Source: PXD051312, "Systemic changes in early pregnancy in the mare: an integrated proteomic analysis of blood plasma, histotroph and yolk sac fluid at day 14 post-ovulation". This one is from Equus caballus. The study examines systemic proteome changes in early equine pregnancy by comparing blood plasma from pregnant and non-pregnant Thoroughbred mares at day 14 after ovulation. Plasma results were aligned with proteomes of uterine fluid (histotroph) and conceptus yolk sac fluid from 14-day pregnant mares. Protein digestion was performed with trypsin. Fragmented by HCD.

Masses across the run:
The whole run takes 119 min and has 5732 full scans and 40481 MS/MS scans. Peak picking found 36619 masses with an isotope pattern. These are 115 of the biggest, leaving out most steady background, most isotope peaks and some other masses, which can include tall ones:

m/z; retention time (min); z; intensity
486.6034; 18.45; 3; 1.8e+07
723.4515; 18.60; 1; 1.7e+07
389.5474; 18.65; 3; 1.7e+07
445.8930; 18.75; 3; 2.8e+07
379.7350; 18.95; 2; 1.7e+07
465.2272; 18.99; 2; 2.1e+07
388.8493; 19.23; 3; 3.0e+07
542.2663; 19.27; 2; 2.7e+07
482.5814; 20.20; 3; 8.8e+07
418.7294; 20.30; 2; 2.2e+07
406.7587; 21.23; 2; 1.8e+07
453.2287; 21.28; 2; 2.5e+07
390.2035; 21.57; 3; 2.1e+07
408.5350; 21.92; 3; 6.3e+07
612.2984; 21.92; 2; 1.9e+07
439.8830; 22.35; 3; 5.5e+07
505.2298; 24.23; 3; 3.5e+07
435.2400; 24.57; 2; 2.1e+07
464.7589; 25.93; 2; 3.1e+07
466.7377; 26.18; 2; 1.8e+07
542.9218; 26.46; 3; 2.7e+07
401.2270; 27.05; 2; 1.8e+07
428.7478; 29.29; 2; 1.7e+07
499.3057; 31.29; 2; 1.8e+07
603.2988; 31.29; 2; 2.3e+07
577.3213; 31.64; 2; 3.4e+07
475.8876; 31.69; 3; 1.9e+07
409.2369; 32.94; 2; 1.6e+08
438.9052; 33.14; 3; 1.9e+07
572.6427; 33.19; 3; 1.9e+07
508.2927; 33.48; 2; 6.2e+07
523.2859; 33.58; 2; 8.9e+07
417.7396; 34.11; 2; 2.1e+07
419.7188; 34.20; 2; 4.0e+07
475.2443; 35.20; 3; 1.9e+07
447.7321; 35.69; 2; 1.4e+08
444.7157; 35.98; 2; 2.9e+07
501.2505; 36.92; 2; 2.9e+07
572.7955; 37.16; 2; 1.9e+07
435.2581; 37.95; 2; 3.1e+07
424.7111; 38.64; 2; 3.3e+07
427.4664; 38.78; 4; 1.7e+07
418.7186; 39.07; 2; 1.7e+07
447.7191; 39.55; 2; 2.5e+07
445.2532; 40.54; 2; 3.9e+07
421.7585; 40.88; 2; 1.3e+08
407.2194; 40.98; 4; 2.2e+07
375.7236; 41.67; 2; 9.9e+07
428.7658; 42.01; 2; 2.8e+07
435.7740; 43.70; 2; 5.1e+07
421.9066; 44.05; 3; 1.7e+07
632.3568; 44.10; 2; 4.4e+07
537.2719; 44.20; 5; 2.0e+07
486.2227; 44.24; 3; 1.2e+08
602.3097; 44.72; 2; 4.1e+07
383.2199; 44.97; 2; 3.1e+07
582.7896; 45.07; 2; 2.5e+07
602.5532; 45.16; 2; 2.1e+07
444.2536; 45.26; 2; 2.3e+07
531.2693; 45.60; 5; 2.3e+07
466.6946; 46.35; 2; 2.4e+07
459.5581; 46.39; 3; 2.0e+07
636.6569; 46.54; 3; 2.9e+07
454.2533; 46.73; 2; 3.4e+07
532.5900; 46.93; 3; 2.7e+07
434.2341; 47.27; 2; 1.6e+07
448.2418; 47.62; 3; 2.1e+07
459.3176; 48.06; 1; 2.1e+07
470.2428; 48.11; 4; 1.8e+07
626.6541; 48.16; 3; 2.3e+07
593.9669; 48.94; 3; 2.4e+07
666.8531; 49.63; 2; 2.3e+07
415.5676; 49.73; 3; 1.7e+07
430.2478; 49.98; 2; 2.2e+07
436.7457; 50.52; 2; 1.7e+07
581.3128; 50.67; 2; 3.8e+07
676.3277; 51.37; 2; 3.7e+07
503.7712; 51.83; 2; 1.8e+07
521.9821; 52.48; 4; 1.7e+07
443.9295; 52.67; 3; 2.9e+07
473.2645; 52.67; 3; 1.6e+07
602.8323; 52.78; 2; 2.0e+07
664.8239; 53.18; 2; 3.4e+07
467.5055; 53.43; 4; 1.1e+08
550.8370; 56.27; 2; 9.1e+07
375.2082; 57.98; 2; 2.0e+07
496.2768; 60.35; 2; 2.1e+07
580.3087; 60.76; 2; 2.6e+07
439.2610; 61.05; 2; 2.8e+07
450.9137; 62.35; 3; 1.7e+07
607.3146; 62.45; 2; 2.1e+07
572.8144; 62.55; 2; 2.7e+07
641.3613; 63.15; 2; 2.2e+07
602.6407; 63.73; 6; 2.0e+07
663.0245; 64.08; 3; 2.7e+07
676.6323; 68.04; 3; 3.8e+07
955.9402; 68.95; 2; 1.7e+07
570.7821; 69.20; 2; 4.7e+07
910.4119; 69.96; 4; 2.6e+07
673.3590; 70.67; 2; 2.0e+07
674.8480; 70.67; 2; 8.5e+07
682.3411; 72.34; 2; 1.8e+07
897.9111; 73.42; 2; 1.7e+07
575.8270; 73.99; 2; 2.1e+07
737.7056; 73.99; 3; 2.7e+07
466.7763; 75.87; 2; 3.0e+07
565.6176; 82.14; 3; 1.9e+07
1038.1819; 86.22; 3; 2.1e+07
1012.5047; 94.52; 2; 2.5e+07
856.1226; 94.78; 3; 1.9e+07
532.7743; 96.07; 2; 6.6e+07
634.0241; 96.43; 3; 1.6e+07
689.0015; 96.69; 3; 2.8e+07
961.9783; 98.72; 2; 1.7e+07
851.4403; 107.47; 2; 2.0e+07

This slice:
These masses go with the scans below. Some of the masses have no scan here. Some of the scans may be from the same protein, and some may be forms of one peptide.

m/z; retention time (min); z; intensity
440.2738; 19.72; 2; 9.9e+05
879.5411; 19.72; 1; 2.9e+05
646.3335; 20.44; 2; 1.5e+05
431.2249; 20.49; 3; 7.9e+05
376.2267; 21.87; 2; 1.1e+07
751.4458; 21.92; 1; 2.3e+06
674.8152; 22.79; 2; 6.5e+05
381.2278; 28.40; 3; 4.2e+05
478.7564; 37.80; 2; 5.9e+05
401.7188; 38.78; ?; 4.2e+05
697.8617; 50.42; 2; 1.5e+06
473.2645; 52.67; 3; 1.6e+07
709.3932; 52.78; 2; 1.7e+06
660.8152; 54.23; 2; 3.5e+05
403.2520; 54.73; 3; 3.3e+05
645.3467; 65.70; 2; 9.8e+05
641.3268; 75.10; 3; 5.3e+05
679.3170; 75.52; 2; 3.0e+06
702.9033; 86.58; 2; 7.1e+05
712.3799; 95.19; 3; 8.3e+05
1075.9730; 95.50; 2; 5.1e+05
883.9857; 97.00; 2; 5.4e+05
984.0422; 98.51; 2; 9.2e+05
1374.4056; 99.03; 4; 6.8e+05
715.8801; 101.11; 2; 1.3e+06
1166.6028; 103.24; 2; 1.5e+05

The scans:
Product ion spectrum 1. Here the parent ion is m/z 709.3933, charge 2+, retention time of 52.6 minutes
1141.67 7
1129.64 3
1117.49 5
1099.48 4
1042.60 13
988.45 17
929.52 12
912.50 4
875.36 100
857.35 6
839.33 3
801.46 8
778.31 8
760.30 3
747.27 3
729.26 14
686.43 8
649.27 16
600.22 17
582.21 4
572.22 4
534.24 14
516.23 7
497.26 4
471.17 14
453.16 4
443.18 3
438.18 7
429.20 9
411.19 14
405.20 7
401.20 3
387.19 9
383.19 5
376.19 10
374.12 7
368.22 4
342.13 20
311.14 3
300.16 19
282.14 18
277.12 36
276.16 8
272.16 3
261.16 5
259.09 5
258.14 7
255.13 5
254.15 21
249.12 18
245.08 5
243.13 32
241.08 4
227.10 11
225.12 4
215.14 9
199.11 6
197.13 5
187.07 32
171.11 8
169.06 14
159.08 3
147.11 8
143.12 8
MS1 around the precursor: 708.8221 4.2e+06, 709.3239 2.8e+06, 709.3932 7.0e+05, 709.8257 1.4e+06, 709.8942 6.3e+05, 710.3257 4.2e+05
Assignments: y(1) 147.11, y(2) 261.16, y(6) 686.43, y(7) 801.46, y(8) 929.52, y(9) 1042.60, y(10) 1141.67, b(2) 277.12, b(3) 376.19, y(8)-17 912.50, a(2) 249.12
Peptide call: FEVLQDGRLVNK (99%)
Protein: Vanin 2 (VNN1, A0A5F5Q314)
Another precursor seems to contribute: EGLELPEDEEEK, charge 2, m/z 708.82; its peaks: b(2) 187.07, y(2) 276.16, b(3) 300.16, y(3) 405.20, b(4) 429.20, y(4) 534.24, y(5) 649.27, y(6) 778.31, y(7) 875.36, y(8) 988.45, y(9) 1117.49

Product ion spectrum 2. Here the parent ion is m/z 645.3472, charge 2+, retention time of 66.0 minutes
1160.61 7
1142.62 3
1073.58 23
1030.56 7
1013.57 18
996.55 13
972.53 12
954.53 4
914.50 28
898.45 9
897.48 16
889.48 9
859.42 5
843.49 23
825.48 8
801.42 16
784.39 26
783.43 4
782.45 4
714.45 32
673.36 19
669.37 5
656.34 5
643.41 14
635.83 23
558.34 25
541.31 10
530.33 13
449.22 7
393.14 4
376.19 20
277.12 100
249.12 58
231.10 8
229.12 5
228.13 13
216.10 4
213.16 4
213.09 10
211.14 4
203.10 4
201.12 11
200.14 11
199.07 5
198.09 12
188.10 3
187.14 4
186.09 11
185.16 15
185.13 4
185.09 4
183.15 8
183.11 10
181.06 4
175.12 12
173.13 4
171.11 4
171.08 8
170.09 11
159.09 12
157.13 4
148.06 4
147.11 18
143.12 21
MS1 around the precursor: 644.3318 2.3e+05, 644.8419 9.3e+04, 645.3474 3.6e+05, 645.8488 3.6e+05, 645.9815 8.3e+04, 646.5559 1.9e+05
Compared with scan 1, this peptide measures about 128.09 Da lighter. Shared peaks include that scan's b(2) and b(3). Shifted by that mass: that scan's y(6) to 558.34 (y(5) here), y(7) to 673.36 (y(6) here), y(8) to 801.42 (y(7) here), y(9) to 914.50 (y(8) here), y(10) to 1013.57 (y(9) here).
Assignments: y(5) 558.34, y(6) 673.36, y(7) 801.42, y(8) 914.50, y(9) 1013.57, y(10) 1142.62, b(2) 277.12, b(3) 376.19, y(5)-17 541.31, y(6)-17 656.34, y(7)-17 784.39, y(8)-17 897.48, y(9)-17 996.55, a(2) 249.12, int. VL-28 185.16, int. EV-28 201.12, int. VL 213.16, int. EV 229.12
Peptide call: FEVLQDGRLVN (99%)
Protein: Vanin 2 (VNN1, A0A5F5Q314)

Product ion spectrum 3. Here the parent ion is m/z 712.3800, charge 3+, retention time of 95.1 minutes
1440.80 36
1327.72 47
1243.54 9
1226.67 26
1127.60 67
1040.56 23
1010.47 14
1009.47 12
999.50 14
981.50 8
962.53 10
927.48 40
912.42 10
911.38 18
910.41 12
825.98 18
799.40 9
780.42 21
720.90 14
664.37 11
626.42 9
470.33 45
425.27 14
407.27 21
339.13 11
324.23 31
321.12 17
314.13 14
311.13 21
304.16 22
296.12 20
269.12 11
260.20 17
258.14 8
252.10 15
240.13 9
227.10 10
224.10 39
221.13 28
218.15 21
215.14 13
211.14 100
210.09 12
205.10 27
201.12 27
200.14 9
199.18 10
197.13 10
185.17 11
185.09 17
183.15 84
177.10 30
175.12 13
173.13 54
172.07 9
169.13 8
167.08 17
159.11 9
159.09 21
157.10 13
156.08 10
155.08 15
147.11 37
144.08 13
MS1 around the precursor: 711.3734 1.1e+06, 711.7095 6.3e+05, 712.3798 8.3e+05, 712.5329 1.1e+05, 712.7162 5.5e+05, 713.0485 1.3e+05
Assignments: y(1) 147.11, y(2) 218.15, y(6) 780.42, y(7) 927.48, y(8) 1040.56, y(9) 1127.60, y(10) 1226.67, y(11) 1327.72, y(12) 1440.80, y(12)^2 720.90, y(14)^2 825.98, b(2) 172.07, b(3) 269.12, y(2)-18 200.14, y(2)-17 201.12, b(3)-17 252.10, b(4)-17 339.13, a(2) 144.08, int. PSE-18 296.12, int. PSE 314.13, int. PIL 324.23, int. PILT 425.27, W immonium 159.09
Peptide call: NGPSEPILTVSLFGRWYAK (99%)
Protein: Vanin 2 (VNN1, A0A5F5Q314)

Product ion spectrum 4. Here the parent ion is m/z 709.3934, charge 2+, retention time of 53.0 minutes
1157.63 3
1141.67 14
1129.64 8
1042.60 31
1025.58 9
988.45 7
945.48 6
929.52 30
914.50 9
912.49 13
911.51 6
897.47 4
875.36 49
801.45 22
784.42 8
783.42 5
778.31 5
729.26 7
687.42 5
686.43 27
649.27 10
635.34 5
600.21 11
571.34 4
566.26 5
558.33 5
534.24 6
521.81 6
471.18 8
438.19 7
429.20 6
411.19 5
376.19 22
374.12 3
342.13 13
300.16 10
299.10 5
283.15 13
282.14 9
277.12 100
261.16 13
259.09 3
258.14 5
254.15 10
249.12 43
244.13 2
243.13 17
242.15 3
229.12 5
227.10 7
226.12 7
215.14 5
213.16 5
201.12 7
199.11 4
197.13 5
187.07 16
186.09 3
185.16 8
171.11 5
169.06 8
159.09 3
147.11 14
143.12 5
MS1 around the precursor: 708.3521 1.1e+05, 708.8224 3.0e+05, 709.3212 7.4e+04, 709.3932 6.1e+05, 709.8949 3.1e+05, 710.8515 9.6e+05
Same precursor as scan 1 and at about the same time. Shared peaks include scan 1's b(3), y(1), y(2), y(6), y(7), y(8), y(9) and y(10).
Assignments: y(1) 147.11, y(2) 261.16, y(6) 686.43, y(7) 801.45, y(8) 929.52, y(9) 1042.60, y(9)^2 521.81, y(10) 1141.67, y(10)^2 571.34, b(2) 277.12, b(3) 376.19, b(8) 945.48, b(10) 1157.63, y(2)-17 244.13, y(8)-18 911.51, y(8)-17 912.49, y(9)-17 1025.58, a(2) 249.12, a(10) 1129.64, int. VL-28 185.16, int. EV-28 201.12, int. VL 213.16, int. EV 229.12, int. LQ 242.15
Peptide call: FEVLQDGRLVNK (99%)
Protein: Vanin 2 (VNN1, A0A5F5Q314)
Another precursor seems to contribute: EGLELPEDEEEK, charge 2, m/z 708.82; its peaks: b(2) 187.07, b(3) 300.16, b(4) 429.20, y(4) 534.24, y(5) 649.27, y(6) 778.31, y(7) 875.36, y(8) 988.45

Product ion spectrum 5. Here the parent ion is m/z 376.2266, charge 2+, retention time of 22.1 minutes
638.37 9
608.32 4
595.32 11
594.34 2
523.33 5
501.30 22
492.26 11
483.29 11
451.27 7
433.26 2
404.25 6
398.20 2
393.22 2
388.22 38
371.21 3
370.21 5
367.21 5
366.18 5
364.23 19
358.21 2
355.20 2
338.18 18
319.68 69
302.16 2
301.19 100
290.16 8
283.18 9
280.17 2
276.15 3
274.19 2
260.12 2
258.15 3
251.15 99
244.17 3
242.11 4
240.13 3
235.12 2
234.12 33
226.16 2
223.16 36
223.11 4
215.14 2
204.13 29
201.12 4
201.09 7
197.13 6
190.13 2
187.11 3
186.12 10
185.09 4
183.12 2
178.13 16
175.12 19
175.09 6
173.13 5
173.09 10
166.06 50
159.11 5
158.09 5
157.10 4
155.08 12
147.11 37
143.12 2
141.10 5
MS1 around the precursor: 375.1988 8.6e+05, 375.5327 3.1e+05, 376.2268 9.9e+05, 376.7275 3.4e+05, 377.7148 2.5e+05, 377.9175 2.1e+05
Assignments: y(1) 147.11, y(2) 204.13, y(3) 301.19, y(4) 388.22, y(5) 501.30, y(6)^2 319.68, b(2) 251.15, b(3) 364.23, b(4) 451.27, y(2)-18 186.12, y(2)-17 187.11, y(3)-18 283.18, y(4)-18 370.21, y(5)-18 483.29, b(4)-18 433.26, a(2) 223.16, int. PG 155.08, int. SP-28 157.10, int. LS-28 173.13, int. SP 185.09, int. LS 201.12, int. SPG 242.11, int. HLS 338.18
Peptide call: IHLSPGK (99%)
Protein: Vanin 2 (VNN1, A0A5F5Q314)

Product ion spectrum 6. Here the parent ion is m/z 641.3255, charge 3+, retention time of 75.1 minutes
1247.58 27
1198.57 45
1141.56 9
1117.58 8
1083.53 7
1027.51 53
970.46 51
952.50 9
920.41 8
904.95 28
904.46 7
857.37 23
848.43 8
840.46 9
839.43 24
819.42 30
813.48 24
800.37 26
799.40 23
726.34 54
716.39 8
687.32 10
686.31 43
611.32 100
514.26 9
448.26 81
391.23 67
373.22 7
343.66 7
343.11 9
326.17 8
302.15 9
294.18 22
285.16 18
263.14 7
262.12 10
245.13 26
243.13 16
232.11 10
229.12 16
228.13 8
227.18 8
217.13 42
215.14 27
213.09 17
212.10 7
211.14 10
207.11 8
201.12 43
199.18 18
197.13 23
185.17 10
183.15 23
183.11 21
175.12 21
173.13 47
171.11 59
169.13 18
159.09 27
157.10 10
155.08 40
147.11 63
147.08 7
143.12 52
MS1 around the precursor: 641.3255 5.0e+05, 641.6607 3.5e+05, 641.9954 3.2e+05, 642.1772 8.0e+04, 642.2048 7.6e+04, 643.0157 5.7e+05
Assignments: y(1) 147.11, y(2) 294.18, y(3) 391.23, y(4) 448.26, y(5) 611.32, y(6) 726.34, y(7) 839.43, y(14)^2 819.42, y(16)^2 904.95, b(2) 171.11, b(3) 285.16, b(9) 970.46, y(3)-18 373.22, a(2) 143.12, int. GP 155.08, int. LL-28 199.18, int. DL-28 201.12, int. NP 212.10, int. PF-28 217.13, int. LL 227.18, int. DL 229.12, int. PF 245.13, int. GPF 302.15, int. PTRSED 686.31
Peptide call: LGNPTRSEDLLDYGPFK (99%)
Protein: Dolichyl-diphosphooligosaccharide--protein glycosyltransferase subunit 1 (RPN1, A0A3Q2HGV6)

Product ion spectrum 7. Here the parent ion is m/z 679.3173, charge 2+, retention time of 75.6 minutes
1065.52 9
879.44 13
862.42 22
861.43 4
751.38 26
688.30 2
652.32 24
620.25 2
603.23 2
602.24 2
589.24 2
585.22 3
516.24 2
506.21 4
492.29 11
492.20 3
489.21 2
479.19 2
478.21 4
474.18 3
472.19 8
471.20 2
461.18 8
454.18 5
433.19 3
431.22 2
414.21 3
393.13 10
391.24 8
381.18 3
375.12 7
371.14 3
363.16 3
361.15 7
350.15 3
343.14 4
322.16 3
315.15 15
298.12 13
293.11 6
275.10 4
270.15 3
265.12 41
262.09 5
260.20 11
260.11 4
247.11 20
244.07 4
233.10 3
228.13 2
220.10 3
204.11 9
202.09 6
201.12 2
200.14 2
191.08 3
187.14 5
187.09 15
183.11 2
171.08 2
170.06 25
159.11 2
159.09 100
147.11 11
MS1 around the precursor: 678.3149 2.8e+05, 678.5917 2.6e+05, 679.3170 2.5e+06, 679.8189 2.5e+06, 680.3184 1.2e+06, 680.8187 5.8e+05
Assignments: y(1) 147.11, y(2) 260.20, y(3) 391.24, y(4) 492.29, y(5) 652.32, y(6) 751.38, y(7) 879.44, y(8) 1065.52, b(2) 293.11, b(3) 479.19, y(7)-18 861.43, y(7)-17 862.42, y(7)-18^2 431.22, b(2)-18 275.10, b(3)-18 461.18, b(4)-18 589.24, b(5)-18 688.30, a(2) 265.12, int. QV-28 200.14, int. QV 228.13, int. TM 233.10, int. C[+57.0215]T-18 244.07, int. VC[+57.0215] 260.11, int. C[+57.0215]T 262.09, int. WQ 315.15, int. YW-28 322.16, int. VC[+57.0215]T-18 343.14, int. YW 350.15, int. VC[+57.0215]T 361.15, int. C[+57.0215]TM-18 375.12, int. C[+57.0215]TM 393.13, int. WQV 414.21, int. YWQ 478.21, int. QVC[+57.0215]T 489.21, int. VC[+57.0215]TM 492.20, int. C[+57.0215]TML 506.21, W immonium 159.09
Peptide call: EYWQVC[+57.0215]TMLK (99%)
Protein: Vanin 2 (VNN1, A0A5F5Q314)

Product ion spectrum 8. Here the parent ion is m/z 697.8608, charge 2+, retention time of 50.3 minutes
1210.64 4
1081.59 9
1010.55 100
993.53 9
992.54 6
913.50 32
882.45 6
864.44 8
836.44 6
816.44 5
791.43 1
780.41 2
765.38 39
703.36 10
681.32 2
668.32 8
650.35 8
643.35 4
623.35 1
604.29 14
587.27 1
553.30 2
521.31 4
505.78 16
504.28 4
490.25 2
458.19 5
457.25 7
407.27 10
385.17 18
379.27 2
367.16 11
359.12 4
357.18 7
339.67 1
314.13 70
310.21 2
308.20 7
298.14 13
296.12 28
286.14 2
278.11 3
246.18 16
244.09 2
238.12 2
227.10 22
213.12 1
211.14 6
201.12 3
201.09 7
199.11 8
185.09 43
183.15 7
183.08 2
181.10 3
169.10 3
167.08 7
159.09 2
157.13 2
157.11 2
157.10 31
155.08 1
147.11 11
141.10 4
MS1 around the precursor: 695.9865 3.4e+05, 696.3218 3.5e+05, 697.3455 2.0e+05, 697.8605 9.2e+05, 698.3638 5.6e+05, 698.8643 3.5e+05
Assignments: y(1) 147.11, y(2) 246.18, y(4) 490.25, y(5) 604.29, y(6) 703.36, y(7) 816.44, y(8) 913.50, y(8)^2 457.25, y(9) 1010.55, y(9)^2 505.78, y(10) 1081.59, y(11) 1210.64, b(2) 185.09, b(3) 314.13, b(4) 385.17, b(8) 791.43, y(5)-17 587.27, y(9)-18 992.54, y(9)-17 993.53, b(2)-18 167.08, b(3)-18 296.12, b(4)-18 367.16, a(2) 157.10, a(3) 286.14, a(4) 357.18, int. AP-28 141.10, int. AP 169.10, int. EA-18 183.08, int. PL-28 183.15, int. PE-28 199.11, int. EA 201.09, int. PL 211.14, int. PE 227.10, int. NE 244.09, int. PEA 298.14, int. PPL 308.20, int. PLV 310.21, int. NED 359.12, int. PPLV 407.27, int. VNED 458.19, int. PPLVN 521.31, int. PLVNE 553.30, int. PPLVNE 650.35, int. PLVNED 668.32
Peptide call: SPEAPPLVNEDVK (99%)
Protein: Dolichyl-diphosphooligosaccharide--protein glycosyltransferase subunit 1 (RPN1, A0A3Q2HGV6)

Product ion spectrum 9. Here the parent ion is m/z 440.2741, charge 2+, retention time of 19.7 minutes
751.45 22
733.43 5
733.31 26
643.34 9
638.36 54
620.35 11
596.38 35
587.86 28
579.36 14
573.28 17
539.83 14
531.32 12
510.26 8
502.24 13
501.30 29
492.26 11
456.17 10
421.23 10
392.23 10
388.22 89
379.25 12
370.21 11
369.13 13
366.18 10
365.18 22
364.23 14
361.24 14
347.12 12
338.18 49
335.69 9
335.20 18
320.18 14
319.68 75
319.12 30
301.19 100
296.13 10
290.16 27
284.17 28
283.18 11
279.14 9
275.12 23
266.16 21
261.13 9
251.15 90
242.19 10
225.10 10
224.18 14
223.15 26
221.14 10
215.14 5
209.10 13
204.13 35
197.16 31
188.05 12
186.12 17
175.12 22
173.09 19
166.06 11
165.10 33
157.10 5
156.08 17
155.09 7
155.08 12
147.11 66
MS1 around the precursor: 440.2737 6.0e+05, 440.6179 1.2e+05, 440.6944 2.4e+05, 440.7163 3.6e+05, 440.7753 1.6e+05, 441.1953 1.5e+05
Against scan 5, the neutral mass is about 128.09 Da heavier. The peaks in common include scan 5's y(1), y(2), y(3), y(4), y(5) and y(6)^2. Moved by the same mass: scan 5's b(2) to 379.25 (b(3) here), b(4) to 579.36 (b(5) here).
Assignments: y(1) 147.11, y(2) 204.13, y(3) 301.19, y(4) 388.22, y(5) 501.30, y(6) 638.36, y(6)^2 319.68, y(7) 751.45, b(2) 242.19, b(3) 379.25, b(5) 579.36, b(7) 733.43, y(2)-18 186.12, y(3)-18 283.18, y(4)-18 370.21, y(6)-18 620.35, b(2)-18 224.18, b(3)-18 361.24, int. PG 155.08, int. IH-28 223.15, int. IH 251.15, int. HLS 338.18, int. IHL 364.23
Peptide call: KIHLSPGK (99%)
Protein: Vanin 2 (VNN1, A0A5F5Q314)

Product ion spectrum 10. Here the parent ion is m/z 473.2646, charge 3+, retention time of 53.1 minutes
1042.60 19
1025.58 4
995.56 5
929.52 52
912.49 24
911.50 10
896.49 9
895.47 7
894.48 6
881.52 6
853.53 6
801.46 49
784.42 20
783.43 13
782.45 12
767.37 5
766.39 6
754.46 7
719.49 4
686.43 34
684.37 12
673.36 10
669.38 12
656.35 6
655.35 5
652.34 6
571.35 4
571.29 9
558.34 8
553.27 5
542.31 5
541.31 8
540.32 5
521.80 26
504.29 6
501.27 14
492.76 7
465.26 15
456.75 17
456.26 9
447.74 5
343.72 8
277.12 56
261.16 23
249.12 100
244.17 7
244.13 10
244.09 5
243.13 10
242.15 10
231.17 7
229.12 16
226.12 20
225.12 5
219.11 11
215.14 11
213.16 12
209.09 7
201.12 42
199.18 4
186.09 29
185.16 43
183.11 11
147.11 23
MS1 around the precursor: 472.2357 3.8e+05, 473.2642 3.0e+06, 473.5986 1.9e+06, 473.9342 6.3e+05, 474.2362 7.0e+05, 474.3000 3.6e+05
Same neutral mass as scan 1, in a different charge state and at about the same time. The peaks in common include scan 1's b(2), y(1), y(2), y(6), y(7), y(8) and y(9).
Assignments: y(1) 147.11, y(2) 261.16, y(6) 686.43, y(6)^2 343.72, y(7) 801.46, y(8) 929.52, y(8)^2 465.26, y(9) 1042.60, y(9)^2 521.80, b(2) 277.12, y(2)-17 244.13, y(8)-18 911.50, y(8)-17 912.49, y(8)-18^2 456.26, y(8)-17^2 456.75, y(9)-17 1025.58, a(2) 249.12, int. VL-28 185.16, int. EV-28 201.12, int. VL 213.16, int. EV 229.12, int. LQ 242.15, int. QD 244.09
Peptide call: FEVLQDGRLVNK (99%)
Protein: Vanin 2 (VNN1, A0A5F5Q314)

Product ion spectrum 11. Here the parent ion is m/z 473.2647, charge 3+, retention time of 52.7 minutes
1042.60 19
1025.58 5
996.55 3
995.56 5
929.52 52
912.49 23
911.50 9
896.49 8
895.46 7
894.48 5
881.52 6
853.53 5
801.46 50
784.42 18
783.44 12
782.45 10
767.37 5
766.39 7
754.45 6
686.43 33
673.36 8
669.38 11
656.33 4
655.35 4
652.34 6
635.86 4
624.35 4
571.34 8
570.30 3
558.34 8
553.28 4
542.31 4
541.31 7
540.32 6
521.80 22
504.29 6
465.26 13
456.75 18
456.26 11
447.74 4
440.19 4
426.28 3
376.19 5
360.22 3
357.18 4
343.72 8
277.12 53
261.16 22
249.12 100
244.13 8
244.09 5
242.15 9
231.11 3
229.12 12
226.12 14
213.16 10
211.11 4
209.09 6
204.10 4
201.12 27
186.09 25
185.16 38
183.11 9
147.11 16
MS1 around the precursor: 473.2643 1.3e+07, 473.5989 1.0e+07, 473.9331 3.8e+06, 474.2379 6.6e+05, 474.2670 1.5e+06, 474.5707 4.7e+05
Same neutral mass as scan 4, at another charge and at about the same time. Recurring here: that scan's b(3), y(1), y(2), y(6), y(7), y(8), y(9) and y(9)^2.
Assignments: y(1) 147.11, y(2) 261.16, y(3) 360.22, y(6) 686.43, y(6)^2 343.72, y(7) 801.46, y(8) 929.52, y(8)^2 465.26, y(9) 1042.60, y(9)^2 521.80, y(11)^2 635.86, b(2) 277.12, b(3) 376.19, y(2)-17 244.13, y(8)-18 911.50, y(8)-17 912.49, y(8)-18^2 456.26, y(8)-17^2 456.75, y(9)-17 1025.58, a(2) 249.12, int. VL-28 185.16, int. EV-28 201.12, int. EV-18 211.11, int. VL 213.16, int. EV 229.12, int. LQ 242.15, int. QD 244.09, int. LQD 357.18, int. GRLV 426.28
Peptide call: FEVLQDGRLVNK (99%)
Protein: Vanin 2 (VNN1, A0A5F5Q314)

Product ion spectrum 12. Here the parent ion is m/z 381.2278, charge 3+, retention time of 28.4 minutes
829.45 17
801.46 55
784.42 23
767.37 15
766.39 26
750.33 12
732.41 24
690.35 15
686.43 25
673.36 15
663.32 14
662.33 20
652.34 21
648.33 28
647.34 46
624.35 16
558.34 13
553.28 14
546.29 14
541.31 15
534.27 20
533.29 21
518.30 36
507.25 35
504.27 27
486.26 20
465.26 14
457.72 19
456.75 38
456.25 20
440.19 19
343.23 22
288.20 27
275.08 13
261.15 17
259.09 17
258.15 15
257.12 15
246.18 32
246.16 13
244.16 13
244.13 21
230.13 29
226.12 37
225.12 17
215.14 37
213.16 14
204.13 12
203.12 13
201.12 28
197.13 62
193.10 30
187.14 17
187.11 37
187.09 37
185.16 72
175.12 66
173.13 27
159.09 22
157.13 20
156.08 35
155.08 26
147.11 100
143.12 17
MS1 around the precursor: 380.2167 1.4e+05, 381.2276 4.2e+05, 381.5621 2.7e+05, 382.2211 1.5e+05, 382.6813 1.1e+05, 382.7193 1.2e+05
Compared with scan 10, the neutral mass is about 276.11 Da lighter. Recurring here: that scan's y(1), y(2), y(6), y(7) and y(8)^2.
Assignments: y(1) 147.11, y(2) 261.15, y(6) 686.43, y(7) 801.46, y(8)^2 465.26, b(2) 213.16, y(2)-17 244.13, y(8)-18^2 456.25, y(8)-17^2 456.75, b(6)-17 652.34, a(2) 185.16
Peptide call: VLQDGRLVNK (99%)
Protein: Vanin 2 (VNN1, A0A5F5Q314)

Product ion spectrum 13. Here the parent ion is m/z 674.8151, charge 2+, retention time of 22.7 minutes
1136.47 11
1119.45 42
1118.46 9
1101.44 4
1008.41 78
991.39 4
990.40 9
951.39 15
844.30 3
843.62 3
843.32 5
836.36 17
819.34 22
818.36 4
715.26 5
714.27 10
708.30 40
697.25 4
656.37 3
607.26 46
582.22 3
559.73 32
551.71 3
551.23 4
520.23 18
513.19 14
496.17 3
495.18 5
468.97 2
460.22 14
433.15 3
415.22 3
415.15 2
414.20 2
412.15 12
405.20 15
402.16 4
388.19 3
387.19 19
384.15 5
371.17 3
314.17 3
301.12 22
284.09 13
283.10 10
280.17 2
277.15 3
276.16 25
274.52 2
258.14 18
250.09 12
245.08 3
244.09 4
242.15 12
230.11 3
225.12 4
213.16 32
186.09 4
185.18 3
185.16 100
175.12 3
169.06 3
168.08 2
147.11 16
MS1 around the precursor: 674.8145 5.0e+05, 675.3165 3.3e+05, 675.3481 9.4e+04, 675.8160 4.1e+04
Assignments: y(1) 147.11, y(2) 276.16, y(3) 405.20, y(4) 520.23, y(5) 607.26, y(6) 708.30, y(7) 836.36, y(8) 951.39, y(9) 1008.41, y(10) 1136.47, b(2) 213.16, y(2)-18 258.14, y(3)-18 387.19, y(7)-18 818.36, y(7)-17 819.34, y(9)-18 990.40, y(9)-17 991.39, y(10)-18 1118.46, y(10)-17 1119.45, y(10)-18^2 559.73, a(2) 185.16, int. QG 186.09, int. QT 230.11, int. LQ 242.15, int. DQ 244.09, int. DE 245.08, int. QGD 301.12, int. GDQT 402.16, int. TSDE 433.15
Peptide call: VLQGDQTSDEEK (99%)
Protein: SRA stem-loop interacting RNA binding protein (SLIRP, F7C6N9)

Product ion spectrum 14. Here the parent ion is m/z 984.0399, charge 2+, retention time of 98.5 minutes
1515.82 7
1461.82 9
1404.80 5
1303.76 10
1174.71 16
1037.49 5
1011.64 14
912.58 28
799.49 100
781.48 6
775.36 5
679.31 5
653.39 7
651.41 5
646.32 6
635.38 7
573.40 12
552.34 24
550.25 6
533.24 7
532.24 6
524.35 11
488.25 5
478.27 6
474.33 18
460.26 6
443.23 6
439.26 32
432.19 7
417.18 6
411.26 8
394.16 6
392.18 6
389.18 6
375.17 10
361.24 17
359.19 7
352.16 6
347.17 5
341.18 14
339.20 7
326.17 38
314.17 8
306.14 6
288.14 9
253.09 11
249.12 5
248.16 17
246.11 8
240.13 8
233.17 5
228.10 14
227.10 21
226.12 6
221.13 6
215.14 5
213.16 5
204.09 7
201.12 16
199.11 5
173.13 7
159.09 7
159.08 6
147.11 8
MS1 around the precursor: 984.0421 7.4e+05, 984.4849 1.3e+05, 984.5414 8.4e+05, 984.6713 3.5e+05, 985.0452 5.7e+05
Assignments: y(1) 147.11, y(2) 248.16, y(3) 361.24, y(4) 474.33, y(5) 573.40, y(7) 799.49, y(8) 912.58, y(9) 1011.64, y(10) 1174.71, y(11) 1303.76, y(12) 1404.80, y(13) 1461.82, b(2) 201.12, b(4) 359.19, y(7)-18 781.48, b(3)-18 240.13, b(4)-18 341.18, b(5)-18 488.25, b(7)-18 646.32, b(8)-18 775.36, b(10)-18 1037.49, a(2) 173.13, int. GT 159.08, int. PE-28 199.11, int. VI 213.16, int. LT 215.14, int. TF-28 221.13, int. PE 227.10, int. SGT-18 228.10, int. SGT 246.11, int. TF 249.12, int. GTF-18 288.14, int. GTF 306.14, int. PEV 326.17, int. EYV 392.18, int. TEY 394.16, int. VIPE 439.26, int. PEVLL 552.34, int. PEVLLT 653.39
Peptide call: LSGTFGTEYVIPEVLLTK (99%)
Protein: Vanin 2 (VNN1, A0A5F5Q314)

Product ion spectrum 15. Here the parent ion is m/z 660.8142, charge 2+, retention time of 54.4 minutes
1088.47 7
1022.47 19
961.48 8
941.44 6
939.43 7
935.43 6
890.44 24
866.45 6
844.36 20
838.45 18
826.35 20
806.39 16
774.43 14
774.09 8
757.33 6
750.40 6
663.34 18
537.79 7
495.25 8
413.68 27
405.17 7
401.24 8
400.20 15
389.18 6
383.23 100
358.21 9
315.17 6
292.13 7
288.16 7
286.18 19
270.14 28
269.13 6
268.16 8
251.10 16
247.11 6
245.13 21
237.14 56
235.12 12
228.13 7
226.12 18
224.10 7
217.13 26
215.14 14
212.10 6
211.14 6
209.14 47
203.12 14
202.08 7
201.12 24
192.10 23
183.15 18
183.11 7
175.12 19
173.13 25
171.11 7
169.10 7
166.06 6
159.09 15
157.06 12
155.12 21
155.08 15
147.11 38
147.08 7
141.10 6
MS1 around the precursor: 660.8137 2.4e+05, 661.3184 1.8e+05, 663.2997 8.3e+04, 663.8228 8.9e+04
Assignments: b(2) 237.14, b(3) 400.20, b(6) 757.33, b(7) 844.36, b(9) 1088.47, y(2)-18 215.14, b(7)-18 826.35, b(7)-18^2 413.68, a(2) 209.14
Peptide call: VHYENNSPFLT (98%)
Protein: Dolichyl-diphosphooligosaccharide--protein glycosyltransferase subunit 1 (RPN1, A0A3Q2HGV6)

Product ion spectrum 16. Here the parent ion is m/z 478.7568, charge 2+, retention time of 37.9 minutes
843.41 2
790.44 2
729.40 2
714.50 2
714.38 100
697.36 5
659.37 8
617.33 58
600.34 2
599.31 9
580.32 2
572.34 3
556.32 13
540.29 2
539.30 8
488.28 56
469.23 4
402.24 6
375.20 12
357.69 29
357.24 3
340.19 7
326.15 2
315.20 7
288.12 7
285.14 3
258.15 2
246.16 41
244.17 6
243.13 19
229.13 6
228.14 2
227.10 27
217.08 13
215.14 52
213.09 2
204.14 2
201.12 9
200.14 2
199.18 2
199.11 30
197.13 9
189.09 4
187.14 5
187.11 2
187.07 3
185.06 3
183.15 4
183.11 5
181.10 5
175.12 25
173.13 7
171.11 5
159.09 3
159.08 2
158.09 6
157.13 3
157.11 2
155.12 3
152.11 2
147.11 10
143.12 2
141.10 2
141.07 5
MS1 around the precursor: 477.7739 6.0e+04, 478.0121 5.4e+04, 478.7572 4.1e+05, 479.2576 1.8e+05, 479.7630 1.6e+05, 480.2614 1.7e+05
Assignments: y(1) 175.12, y(2) 246.16, y(3) 375.20, y(4) 488.28, y(5) 617.33, y(6) 714.38, y(6)^2 357.69, b(2) 243.13, b(3) 340.19, b(4) 469.23, y(1)-18 157.11, y(1)-17 158.09, y(2)-17 229.13, y(5)-18 599.31, a(2) 215.14, int. EP-28 199.11, int. EP 227.10
Peptide call: LEPELEAR (99%)
Protein: Dolichyl-diphosphooligosaccharide--protein glycosyltransferase subunit 1 (RPN1, A0A3Q2HGV6)

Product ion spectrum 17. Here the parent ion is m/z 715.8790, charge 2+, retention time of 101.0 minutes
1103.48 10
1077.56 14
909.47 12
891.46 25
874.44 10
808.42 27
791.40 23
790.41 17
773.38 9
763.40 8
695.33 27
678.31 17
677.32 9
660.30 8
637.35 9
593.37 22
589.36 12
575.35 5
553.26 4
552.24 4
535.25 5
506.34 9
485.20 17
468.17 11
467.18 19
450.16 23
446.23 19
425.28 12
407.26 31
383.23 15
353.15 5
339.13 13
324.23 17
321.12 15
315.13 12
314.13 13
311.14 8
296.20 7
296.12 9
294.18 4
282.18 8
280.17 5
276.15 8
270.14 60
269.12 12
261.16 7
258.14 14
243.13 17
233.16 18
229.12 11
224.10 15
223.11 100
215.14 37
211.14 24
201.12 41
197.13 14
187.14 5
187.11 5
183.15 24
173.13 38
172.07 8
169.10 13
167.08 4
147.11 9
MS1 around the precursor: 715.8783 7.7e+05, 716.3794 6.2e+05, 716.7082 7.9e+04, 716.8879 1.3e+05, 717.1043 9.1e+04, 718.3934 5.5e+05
Compared with scan 3, the neutral mass is about 704.37 Da lighter. Recurring here: that scan's b(2) and b(3). Moved by the same mass: that scan's y(7) to 223.11 (y(2) here).
Assignments: y(2) 223.11, b(2) 172.07, b(3) 269.12, b(5) 485.20, b(7) 695.33, b(8) 808.42, b(9) 909.47, b(4)-17 339.13, b(5)-18 467.18, b(5)-17 468.17, b(7)-18 677.32, b(7)-17 678.31, b(8)-18 790.41, b(8)-17 791.40, b(9)-18 891.46, b(11)-18 1077.56, int. PSE-18 296.12, int. PSE 314.13, int. PIL 324.23, int. PILT 425.28, int. PSEPIL 637.35
Peptide call: NGPSEPILTVSLFG (99%)
Protein: Vanin 2 (VNN1, A0A5F5Q314)

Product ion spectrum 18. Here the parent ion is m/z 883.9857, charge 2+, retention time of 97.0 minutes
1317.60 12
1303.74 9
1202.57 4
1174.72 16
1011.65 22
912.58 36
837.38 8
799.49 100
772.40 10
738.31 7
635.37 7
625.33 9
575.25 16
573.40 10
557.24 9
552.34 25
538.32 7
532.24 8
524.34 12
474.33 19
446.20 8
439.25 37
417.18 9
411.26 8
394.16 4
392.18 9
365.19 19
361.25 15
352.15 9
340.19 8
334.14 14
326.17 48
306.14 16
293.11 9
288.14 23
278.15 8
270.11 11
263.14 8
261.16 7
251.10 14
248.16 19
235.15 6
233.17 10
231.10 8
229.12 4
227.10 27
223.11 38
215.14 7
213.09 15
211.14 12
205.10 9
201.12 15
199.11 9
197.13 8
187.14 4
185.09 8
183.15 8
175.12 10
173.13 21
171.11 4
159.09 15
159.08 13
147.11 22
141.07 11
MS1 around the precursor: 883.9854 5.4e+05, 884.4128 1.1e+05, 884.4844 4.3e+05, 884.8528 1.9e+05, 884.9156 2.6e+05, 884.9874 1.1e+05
Against scan 14, the neutral mass is about 200.11 Da lighter. Shared peaks include that scan's y(3), y(4), y(5), y(7), y(8), y(9), y(10) and y(11).
Assignments: y(1) 147.11, y(2) 248.16, y(3) 361.25, y(4) 474.33, y(5) 573.40, y(7) 799.49, y(8) 912.58, y(9) 1011.65, y(10) 1174.72, y(11) 1303.74, b(2) 159.08, b(3) 306.14, b(2)-18 141.07, b(3)-18 288.14, b(5)-18 446.20, b(6)-18 575.25, b(7)-18 738.31, b(8)-18 837.38, a(3) 278.15, int. IP-28 183.15, int. LT-28 187.14, int. LT-18 197.13, int. PE-28 199.11, int. EV-28 201.12, int. FG 205.10, int. IP 211.14, int. TE-18 213.09, int. LT 215.14, int. PE 227.10, int. EV 229.12, int. TE 231.10, int. YV-28 235.15, int. YV 263.14, int. EY 293.11, int. PEV 326.17, int. IPE 340.19, int. EYV 392.18, int. TEY 394.16, int. VIPE 439.25, int. PEVLL 552.34
Peptide call: GTFGTEYVIPEVLLTK (99%)
Protein: Vanin 2 (VNN1, A0A5F5Q314)

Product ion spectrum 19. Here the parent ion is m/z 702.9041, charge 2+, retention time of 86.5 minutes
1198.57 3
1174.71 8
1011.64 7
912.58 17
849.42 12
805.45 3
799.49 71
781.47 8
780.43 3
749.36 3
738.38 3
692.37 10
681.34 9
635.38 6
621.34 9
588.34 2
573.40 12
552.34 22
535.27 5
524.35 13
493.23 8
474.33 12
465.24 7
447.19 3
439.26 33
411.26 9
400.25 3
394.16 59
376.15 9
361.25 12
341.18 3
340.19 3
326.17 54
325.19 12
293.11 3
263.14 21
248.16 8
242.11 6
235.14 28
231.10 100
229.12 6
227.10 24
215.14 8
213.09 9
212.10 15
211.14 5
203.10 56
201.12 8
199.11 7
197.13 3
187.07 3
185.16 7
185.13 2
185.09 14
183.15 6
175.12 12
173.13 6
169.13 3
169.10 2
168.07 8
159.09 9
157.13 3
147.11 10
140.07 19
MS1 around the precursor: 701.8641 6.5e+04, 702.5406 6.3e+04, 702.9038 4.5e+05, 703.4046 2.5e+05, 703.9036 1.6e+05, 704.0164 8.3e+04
Against scan 18, the neutral mass is about 362.16 Da lighter. The peaks in common include that scan's y(2), y(3), y(4), y(5), y(7), y(8), y(9) and y(10).
Assignments: y(1) 147.11, y(2) 248.16, y(3) 361.25, y(4) 474.33, y(5) 573.40, y(7) 799.49, y(7)^2 400.25, y(8) 912.58, y(9) 1011.64, y(10) 1174.71, b(2) 231.10, b(3) 394.16, b(4) 493.23, b(2)-18 213.09, b(3)-18 376.15, a(2) 203.10, a(4) 465.24, int. IP-28 183.15, int. LT-18 197.13, int. PE-28 199.11, int. EV-28 201.12, int. IP 211.14, int. LT 215.14, int. PE 227.10, int. EV 229.12, int. YV-28 235.14, int. YV 263.14, int. EY 293.11, int. PEV 326.17, int. IPE 340.19, int. VIPE 439.26, int. PEVLL 552.34
Peptide call: TEYVIPEVLLTK (99%)
Protein: Vanin 2 (VNN1, A0A5F5Q314)

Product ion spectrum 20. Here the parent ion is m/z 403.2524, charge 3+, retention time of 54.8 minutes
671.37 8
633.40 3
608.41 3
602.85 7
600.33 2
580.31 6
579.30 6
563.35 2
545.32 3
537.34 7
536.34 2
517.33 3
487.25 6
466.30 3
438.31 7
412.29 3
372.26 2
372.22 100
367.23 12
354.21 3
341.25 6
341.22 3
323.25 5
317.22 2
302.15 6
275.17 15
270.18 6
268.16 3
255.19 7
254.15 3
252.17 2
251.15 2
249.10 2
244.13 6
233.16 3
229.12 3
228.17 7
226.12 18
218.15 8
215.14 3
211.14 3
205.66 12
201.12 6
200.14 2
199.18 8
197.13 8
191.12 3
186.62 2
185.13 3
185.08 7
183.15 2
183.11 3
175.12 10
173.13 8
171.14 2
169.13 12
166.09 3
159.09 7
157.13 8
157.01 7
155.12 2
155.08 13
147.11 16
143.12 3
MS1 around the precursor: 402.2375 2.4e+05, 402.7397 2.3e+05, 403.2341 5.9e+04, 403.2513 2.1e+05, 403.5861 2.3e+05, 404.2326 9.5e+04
Assignments: y(1) 147.11, y(2) 218.15, y(3) 275.17, y(4) 372.22, y(4)^2 186.62, y(5) 487.25, y(5)^2 244.13, y(6) 600.33, y(7) 671.37, b(2) 228.17, b(3) 341.25, b(4) 438.31, b(6) 608.41, y(2)-18 200.14, y(2)-17 201.12, y(4)-18 354.21, b(2)-17 211.14, b(3)-18 323.25, int. PG 155.08, int. AL-28 157.13, int. PV-28 169.13, int. AL 185.13, int. PV 197.13, int. PGA 226.12, int. LD 229.12, int. PVA 268.16
Peptide call: VKLPVALDPGAK (99%)
Protein: Dolichyl-diphosphooligosaccharide--protein glycosyltransferase subunit 1 (RPN1, A0A3Q2HGV6)

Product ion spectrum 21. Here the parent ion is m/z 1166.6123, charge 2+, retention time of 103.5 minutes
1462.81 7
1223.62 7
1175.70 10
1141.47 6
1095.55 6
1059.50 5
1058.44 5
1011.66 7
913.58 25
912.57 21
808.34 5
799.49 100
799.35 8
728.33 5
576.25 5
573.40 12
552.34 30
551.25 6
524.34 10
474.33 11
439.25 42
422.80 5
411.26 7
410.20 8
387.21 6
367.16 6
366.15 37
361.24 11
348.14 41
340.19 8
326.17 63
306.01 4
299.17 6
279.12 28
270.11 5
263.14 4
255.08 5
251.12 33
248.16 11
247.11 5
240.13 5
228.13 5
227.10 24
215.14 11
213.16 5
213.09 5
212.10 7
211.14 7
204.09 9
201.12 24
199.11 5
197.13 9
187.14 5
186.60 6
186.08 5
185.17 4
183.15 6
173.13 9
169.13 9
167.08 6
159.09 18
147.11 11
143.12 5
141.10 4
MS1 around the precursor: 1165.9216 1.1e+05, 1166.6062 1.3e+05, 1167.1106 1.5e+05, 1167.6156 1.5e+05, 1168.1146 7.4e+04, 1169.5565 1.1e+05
Compared with scan 14, the neutral mass is about 365.14 Da heavier. Recurring here: scan 14's y(1), y(2), y(3), y(4), y(5), y(7) and y(8).
Assignments: y(1) 147.11, y(2) 248.16, y(3) 361.24, y(4) 474.33, y(5) 573.40, y(7) 799.49, y(8) 912.57, b(2) 279.12, b(3) 366.15, b(3)-18 348.14, a(2) 251.12, int. PEV 326.17, int. IPE 340.19, int. VIPE 439.25, int. PEVLL 552.34
Peptide call: MFSLSGTFGTEYVIPEVLLTK (99%)
Protein: Vanin 2 (VNN1, A0A5F5Q314)

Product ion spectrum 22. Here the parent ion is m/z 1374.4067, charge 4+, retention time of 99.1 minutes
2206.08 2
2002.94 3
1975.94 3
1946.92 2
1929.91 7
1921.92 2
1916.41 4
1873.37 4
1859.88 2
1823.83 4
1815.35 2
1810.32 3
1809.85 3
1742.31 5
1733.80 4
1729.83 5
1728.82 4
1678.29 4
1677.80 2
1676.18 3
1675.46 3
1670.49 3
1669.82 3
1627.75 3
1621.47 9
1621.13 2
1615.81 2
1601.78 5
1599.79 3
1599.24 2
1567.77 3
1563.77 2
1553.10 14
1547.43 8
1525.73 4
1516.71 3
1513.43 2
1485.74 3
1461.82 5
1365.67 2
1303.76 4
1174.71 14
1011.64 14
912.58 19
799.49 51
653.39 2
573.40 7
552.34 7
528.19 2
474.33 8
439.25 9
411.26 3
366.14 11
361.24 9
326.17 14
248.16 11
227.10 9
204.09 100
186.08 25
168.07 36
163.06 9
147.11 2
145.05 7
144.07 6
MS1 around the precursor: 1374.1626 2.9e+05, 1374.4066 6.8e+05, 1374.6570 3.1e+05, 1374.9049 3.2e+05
Assignments: y(1) 147.11, y(2) 248.16, y(3) 361.24, y(4) 474.33, y(5) 573.40, y(7) 799.49, y(8) 912.58, y(9) 1011.64, y(10) 1174.71, y(11) 1303.76, y(13) 1461.82, b(28)^2 1525.73, b(18)-18 1975.94, b(28)-18^2 1516.71, HexNAc fragment oxonium 144.07, HexNAc-2H2O oxonium 168.07, HexNAc-H2O oxonium 186.08, HexNAc oxonium 204.09, HexHexNAc oxonium 366.14, Hex2HexNAc oxonium 528.19, Y1^3 1553.10, Y1+Fuc^3 1601.78, Y4^3 1728.82, int. PE 227.10, int. PVE 326.17, int. VIPE 439.25, int. PEVLL 552.34, int. PEVLLT 653.39
Peptide call: TTN[+1038.3751]LTTC[+57.0215]GRPVETASTRFEMFSLSGTFGTEYVIPEVLLTK at M+2 (90%)
Protein: Vanin 2 (VNN1, A0A5F5Q314)

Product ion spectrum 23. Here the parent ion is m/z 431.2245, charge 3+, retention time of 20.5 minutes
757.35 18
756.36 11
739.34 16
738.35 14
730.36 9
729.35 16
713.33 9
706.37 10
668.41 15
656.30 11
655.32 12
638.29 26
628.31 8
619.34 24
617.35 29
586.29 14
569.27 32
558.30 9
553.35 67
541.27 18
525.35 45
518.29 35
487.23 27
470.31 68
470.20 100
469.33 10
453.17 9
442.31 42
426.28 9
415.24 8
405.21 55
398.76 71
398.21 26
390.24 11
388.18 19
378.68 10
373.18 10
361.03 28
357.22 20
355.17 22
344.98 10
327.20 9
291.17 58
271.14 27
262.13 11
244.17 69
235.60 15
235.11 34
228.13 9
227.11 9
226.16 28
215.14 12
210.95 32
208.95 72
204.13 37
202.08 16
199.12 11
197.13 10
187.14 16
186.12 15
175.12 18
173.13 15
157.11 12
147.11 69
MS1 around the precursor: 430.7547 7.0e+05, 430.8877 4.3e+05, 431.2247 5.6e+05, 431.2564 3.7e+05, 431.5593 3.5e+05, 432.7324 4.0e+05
Assignments: y(1) 147.11, y(2) 204.13, y(3) 291.17, y(4) 405.21, y(5) 518.29, y(6) 619.34, y(7) 706.37, b(4) 487.23, b(5) 586.29, y(2)-18 186.12, y(4)-17 388.18, b(3)-17 355.17, b(4)-17 470.20, b(4)-18^2 235.11, b(4)-17^2 235.60, b(5)-17 569.27, b(6)-18 655.32, b(6)-17 656.30, b(7)-18 756.36, b(7)-17 757.35, b(7)-18^2 378.68, a(5) 558.30
Peptide call: QSRDVSTLNSGK (99%)
Protein: Dolichyl-diphosphooligosaccharide--protein glycosyltransferase subunit 1 (RPN1, A0A3Q2HGV6)

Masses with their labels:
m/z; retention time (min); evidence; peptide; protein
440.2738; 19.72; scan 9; KIHLSPGK; VNN1
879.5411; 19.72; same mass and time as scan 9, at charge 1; KIHLSPGK; VNN1
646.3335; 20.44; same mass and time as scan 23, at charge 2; QSRDVSTLNSGK; RPN1
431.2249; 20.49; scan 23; QSRDVSTLNSGK; RPN1
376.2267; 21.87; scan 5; IHLSPGK; VNN1
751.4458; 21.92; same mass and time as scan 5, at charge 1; IHLSPGK; VNN1
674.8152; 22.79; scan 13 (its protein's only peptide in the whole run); VLQGDQTSDEEK; SLIRP (rests on one peptide)
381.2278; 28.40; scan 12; VLQDGRLVNK; VNN1
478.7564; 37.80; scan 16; LEPELEAR; RPN1
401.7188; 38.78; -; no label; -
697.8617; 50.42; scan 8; SPEAPPLVNEDVK; RPN1
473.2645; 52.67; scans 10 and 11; FEVLQDGRLVNK; VNN1
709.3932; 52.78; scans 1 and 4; FEVLQDGRLVNK; VNN1
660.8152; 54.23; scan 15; VHYENNSPFLT; RPN1
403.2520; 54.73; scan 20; VKLPVALDPGAK; RPN1
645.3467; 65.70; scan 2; FEVLQDGRLVN; VNN1
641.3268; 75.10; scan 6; LGNPTRSEDLLDYGPFK; RPN1
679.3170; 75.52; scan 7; EYWQVC[+57.0215]TMLK; VNN1
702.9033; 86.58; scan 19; TEYVIPEVLLTK; VNN1
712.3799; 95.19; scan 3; NGPSEPILTVSLFGRWYAK; VNN1
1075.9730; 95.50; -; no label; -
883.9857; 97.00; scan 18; GTFGTEYVIPEVLLTK; VNN1
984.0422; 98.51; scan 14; LSGTFGTEYVIPEVLLTK; VNN1
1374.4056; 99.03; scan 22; TTN[+1038.3751]LTTC[+57.0215]GRPVETASTRFEMFSLSGTFGTEYVIPEVLLTK at M+2; VNN1
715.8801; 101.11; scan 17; NGPSEPILTVSLFG; VNN1
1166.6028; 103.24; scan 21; MFSLSGTFGTEYVIPEVLLTK; VNN1

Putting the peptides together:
- Scans 1, 2, 3, 4, 5, 7, 9, 10, 11, 12, 14, 17, 18, 19, 21 and 22: 13 peptides of Vanin 2 (VNN1, A0A5F5Q314). These scans cover residues 397-406 and 409-486 of its 517 residues.
- Scans 6, 8, 15, 16, 20 and 23: 6 peptides of Dolichyl-diphosphooligosaccharide--protein glycosyltransferase subunit 1 (RPN1, A0A3Q2HGV6). These scans cover residues 27-39, 75-82, 117-128, 190-206, 218-228 and 523-534 of its 625 residues.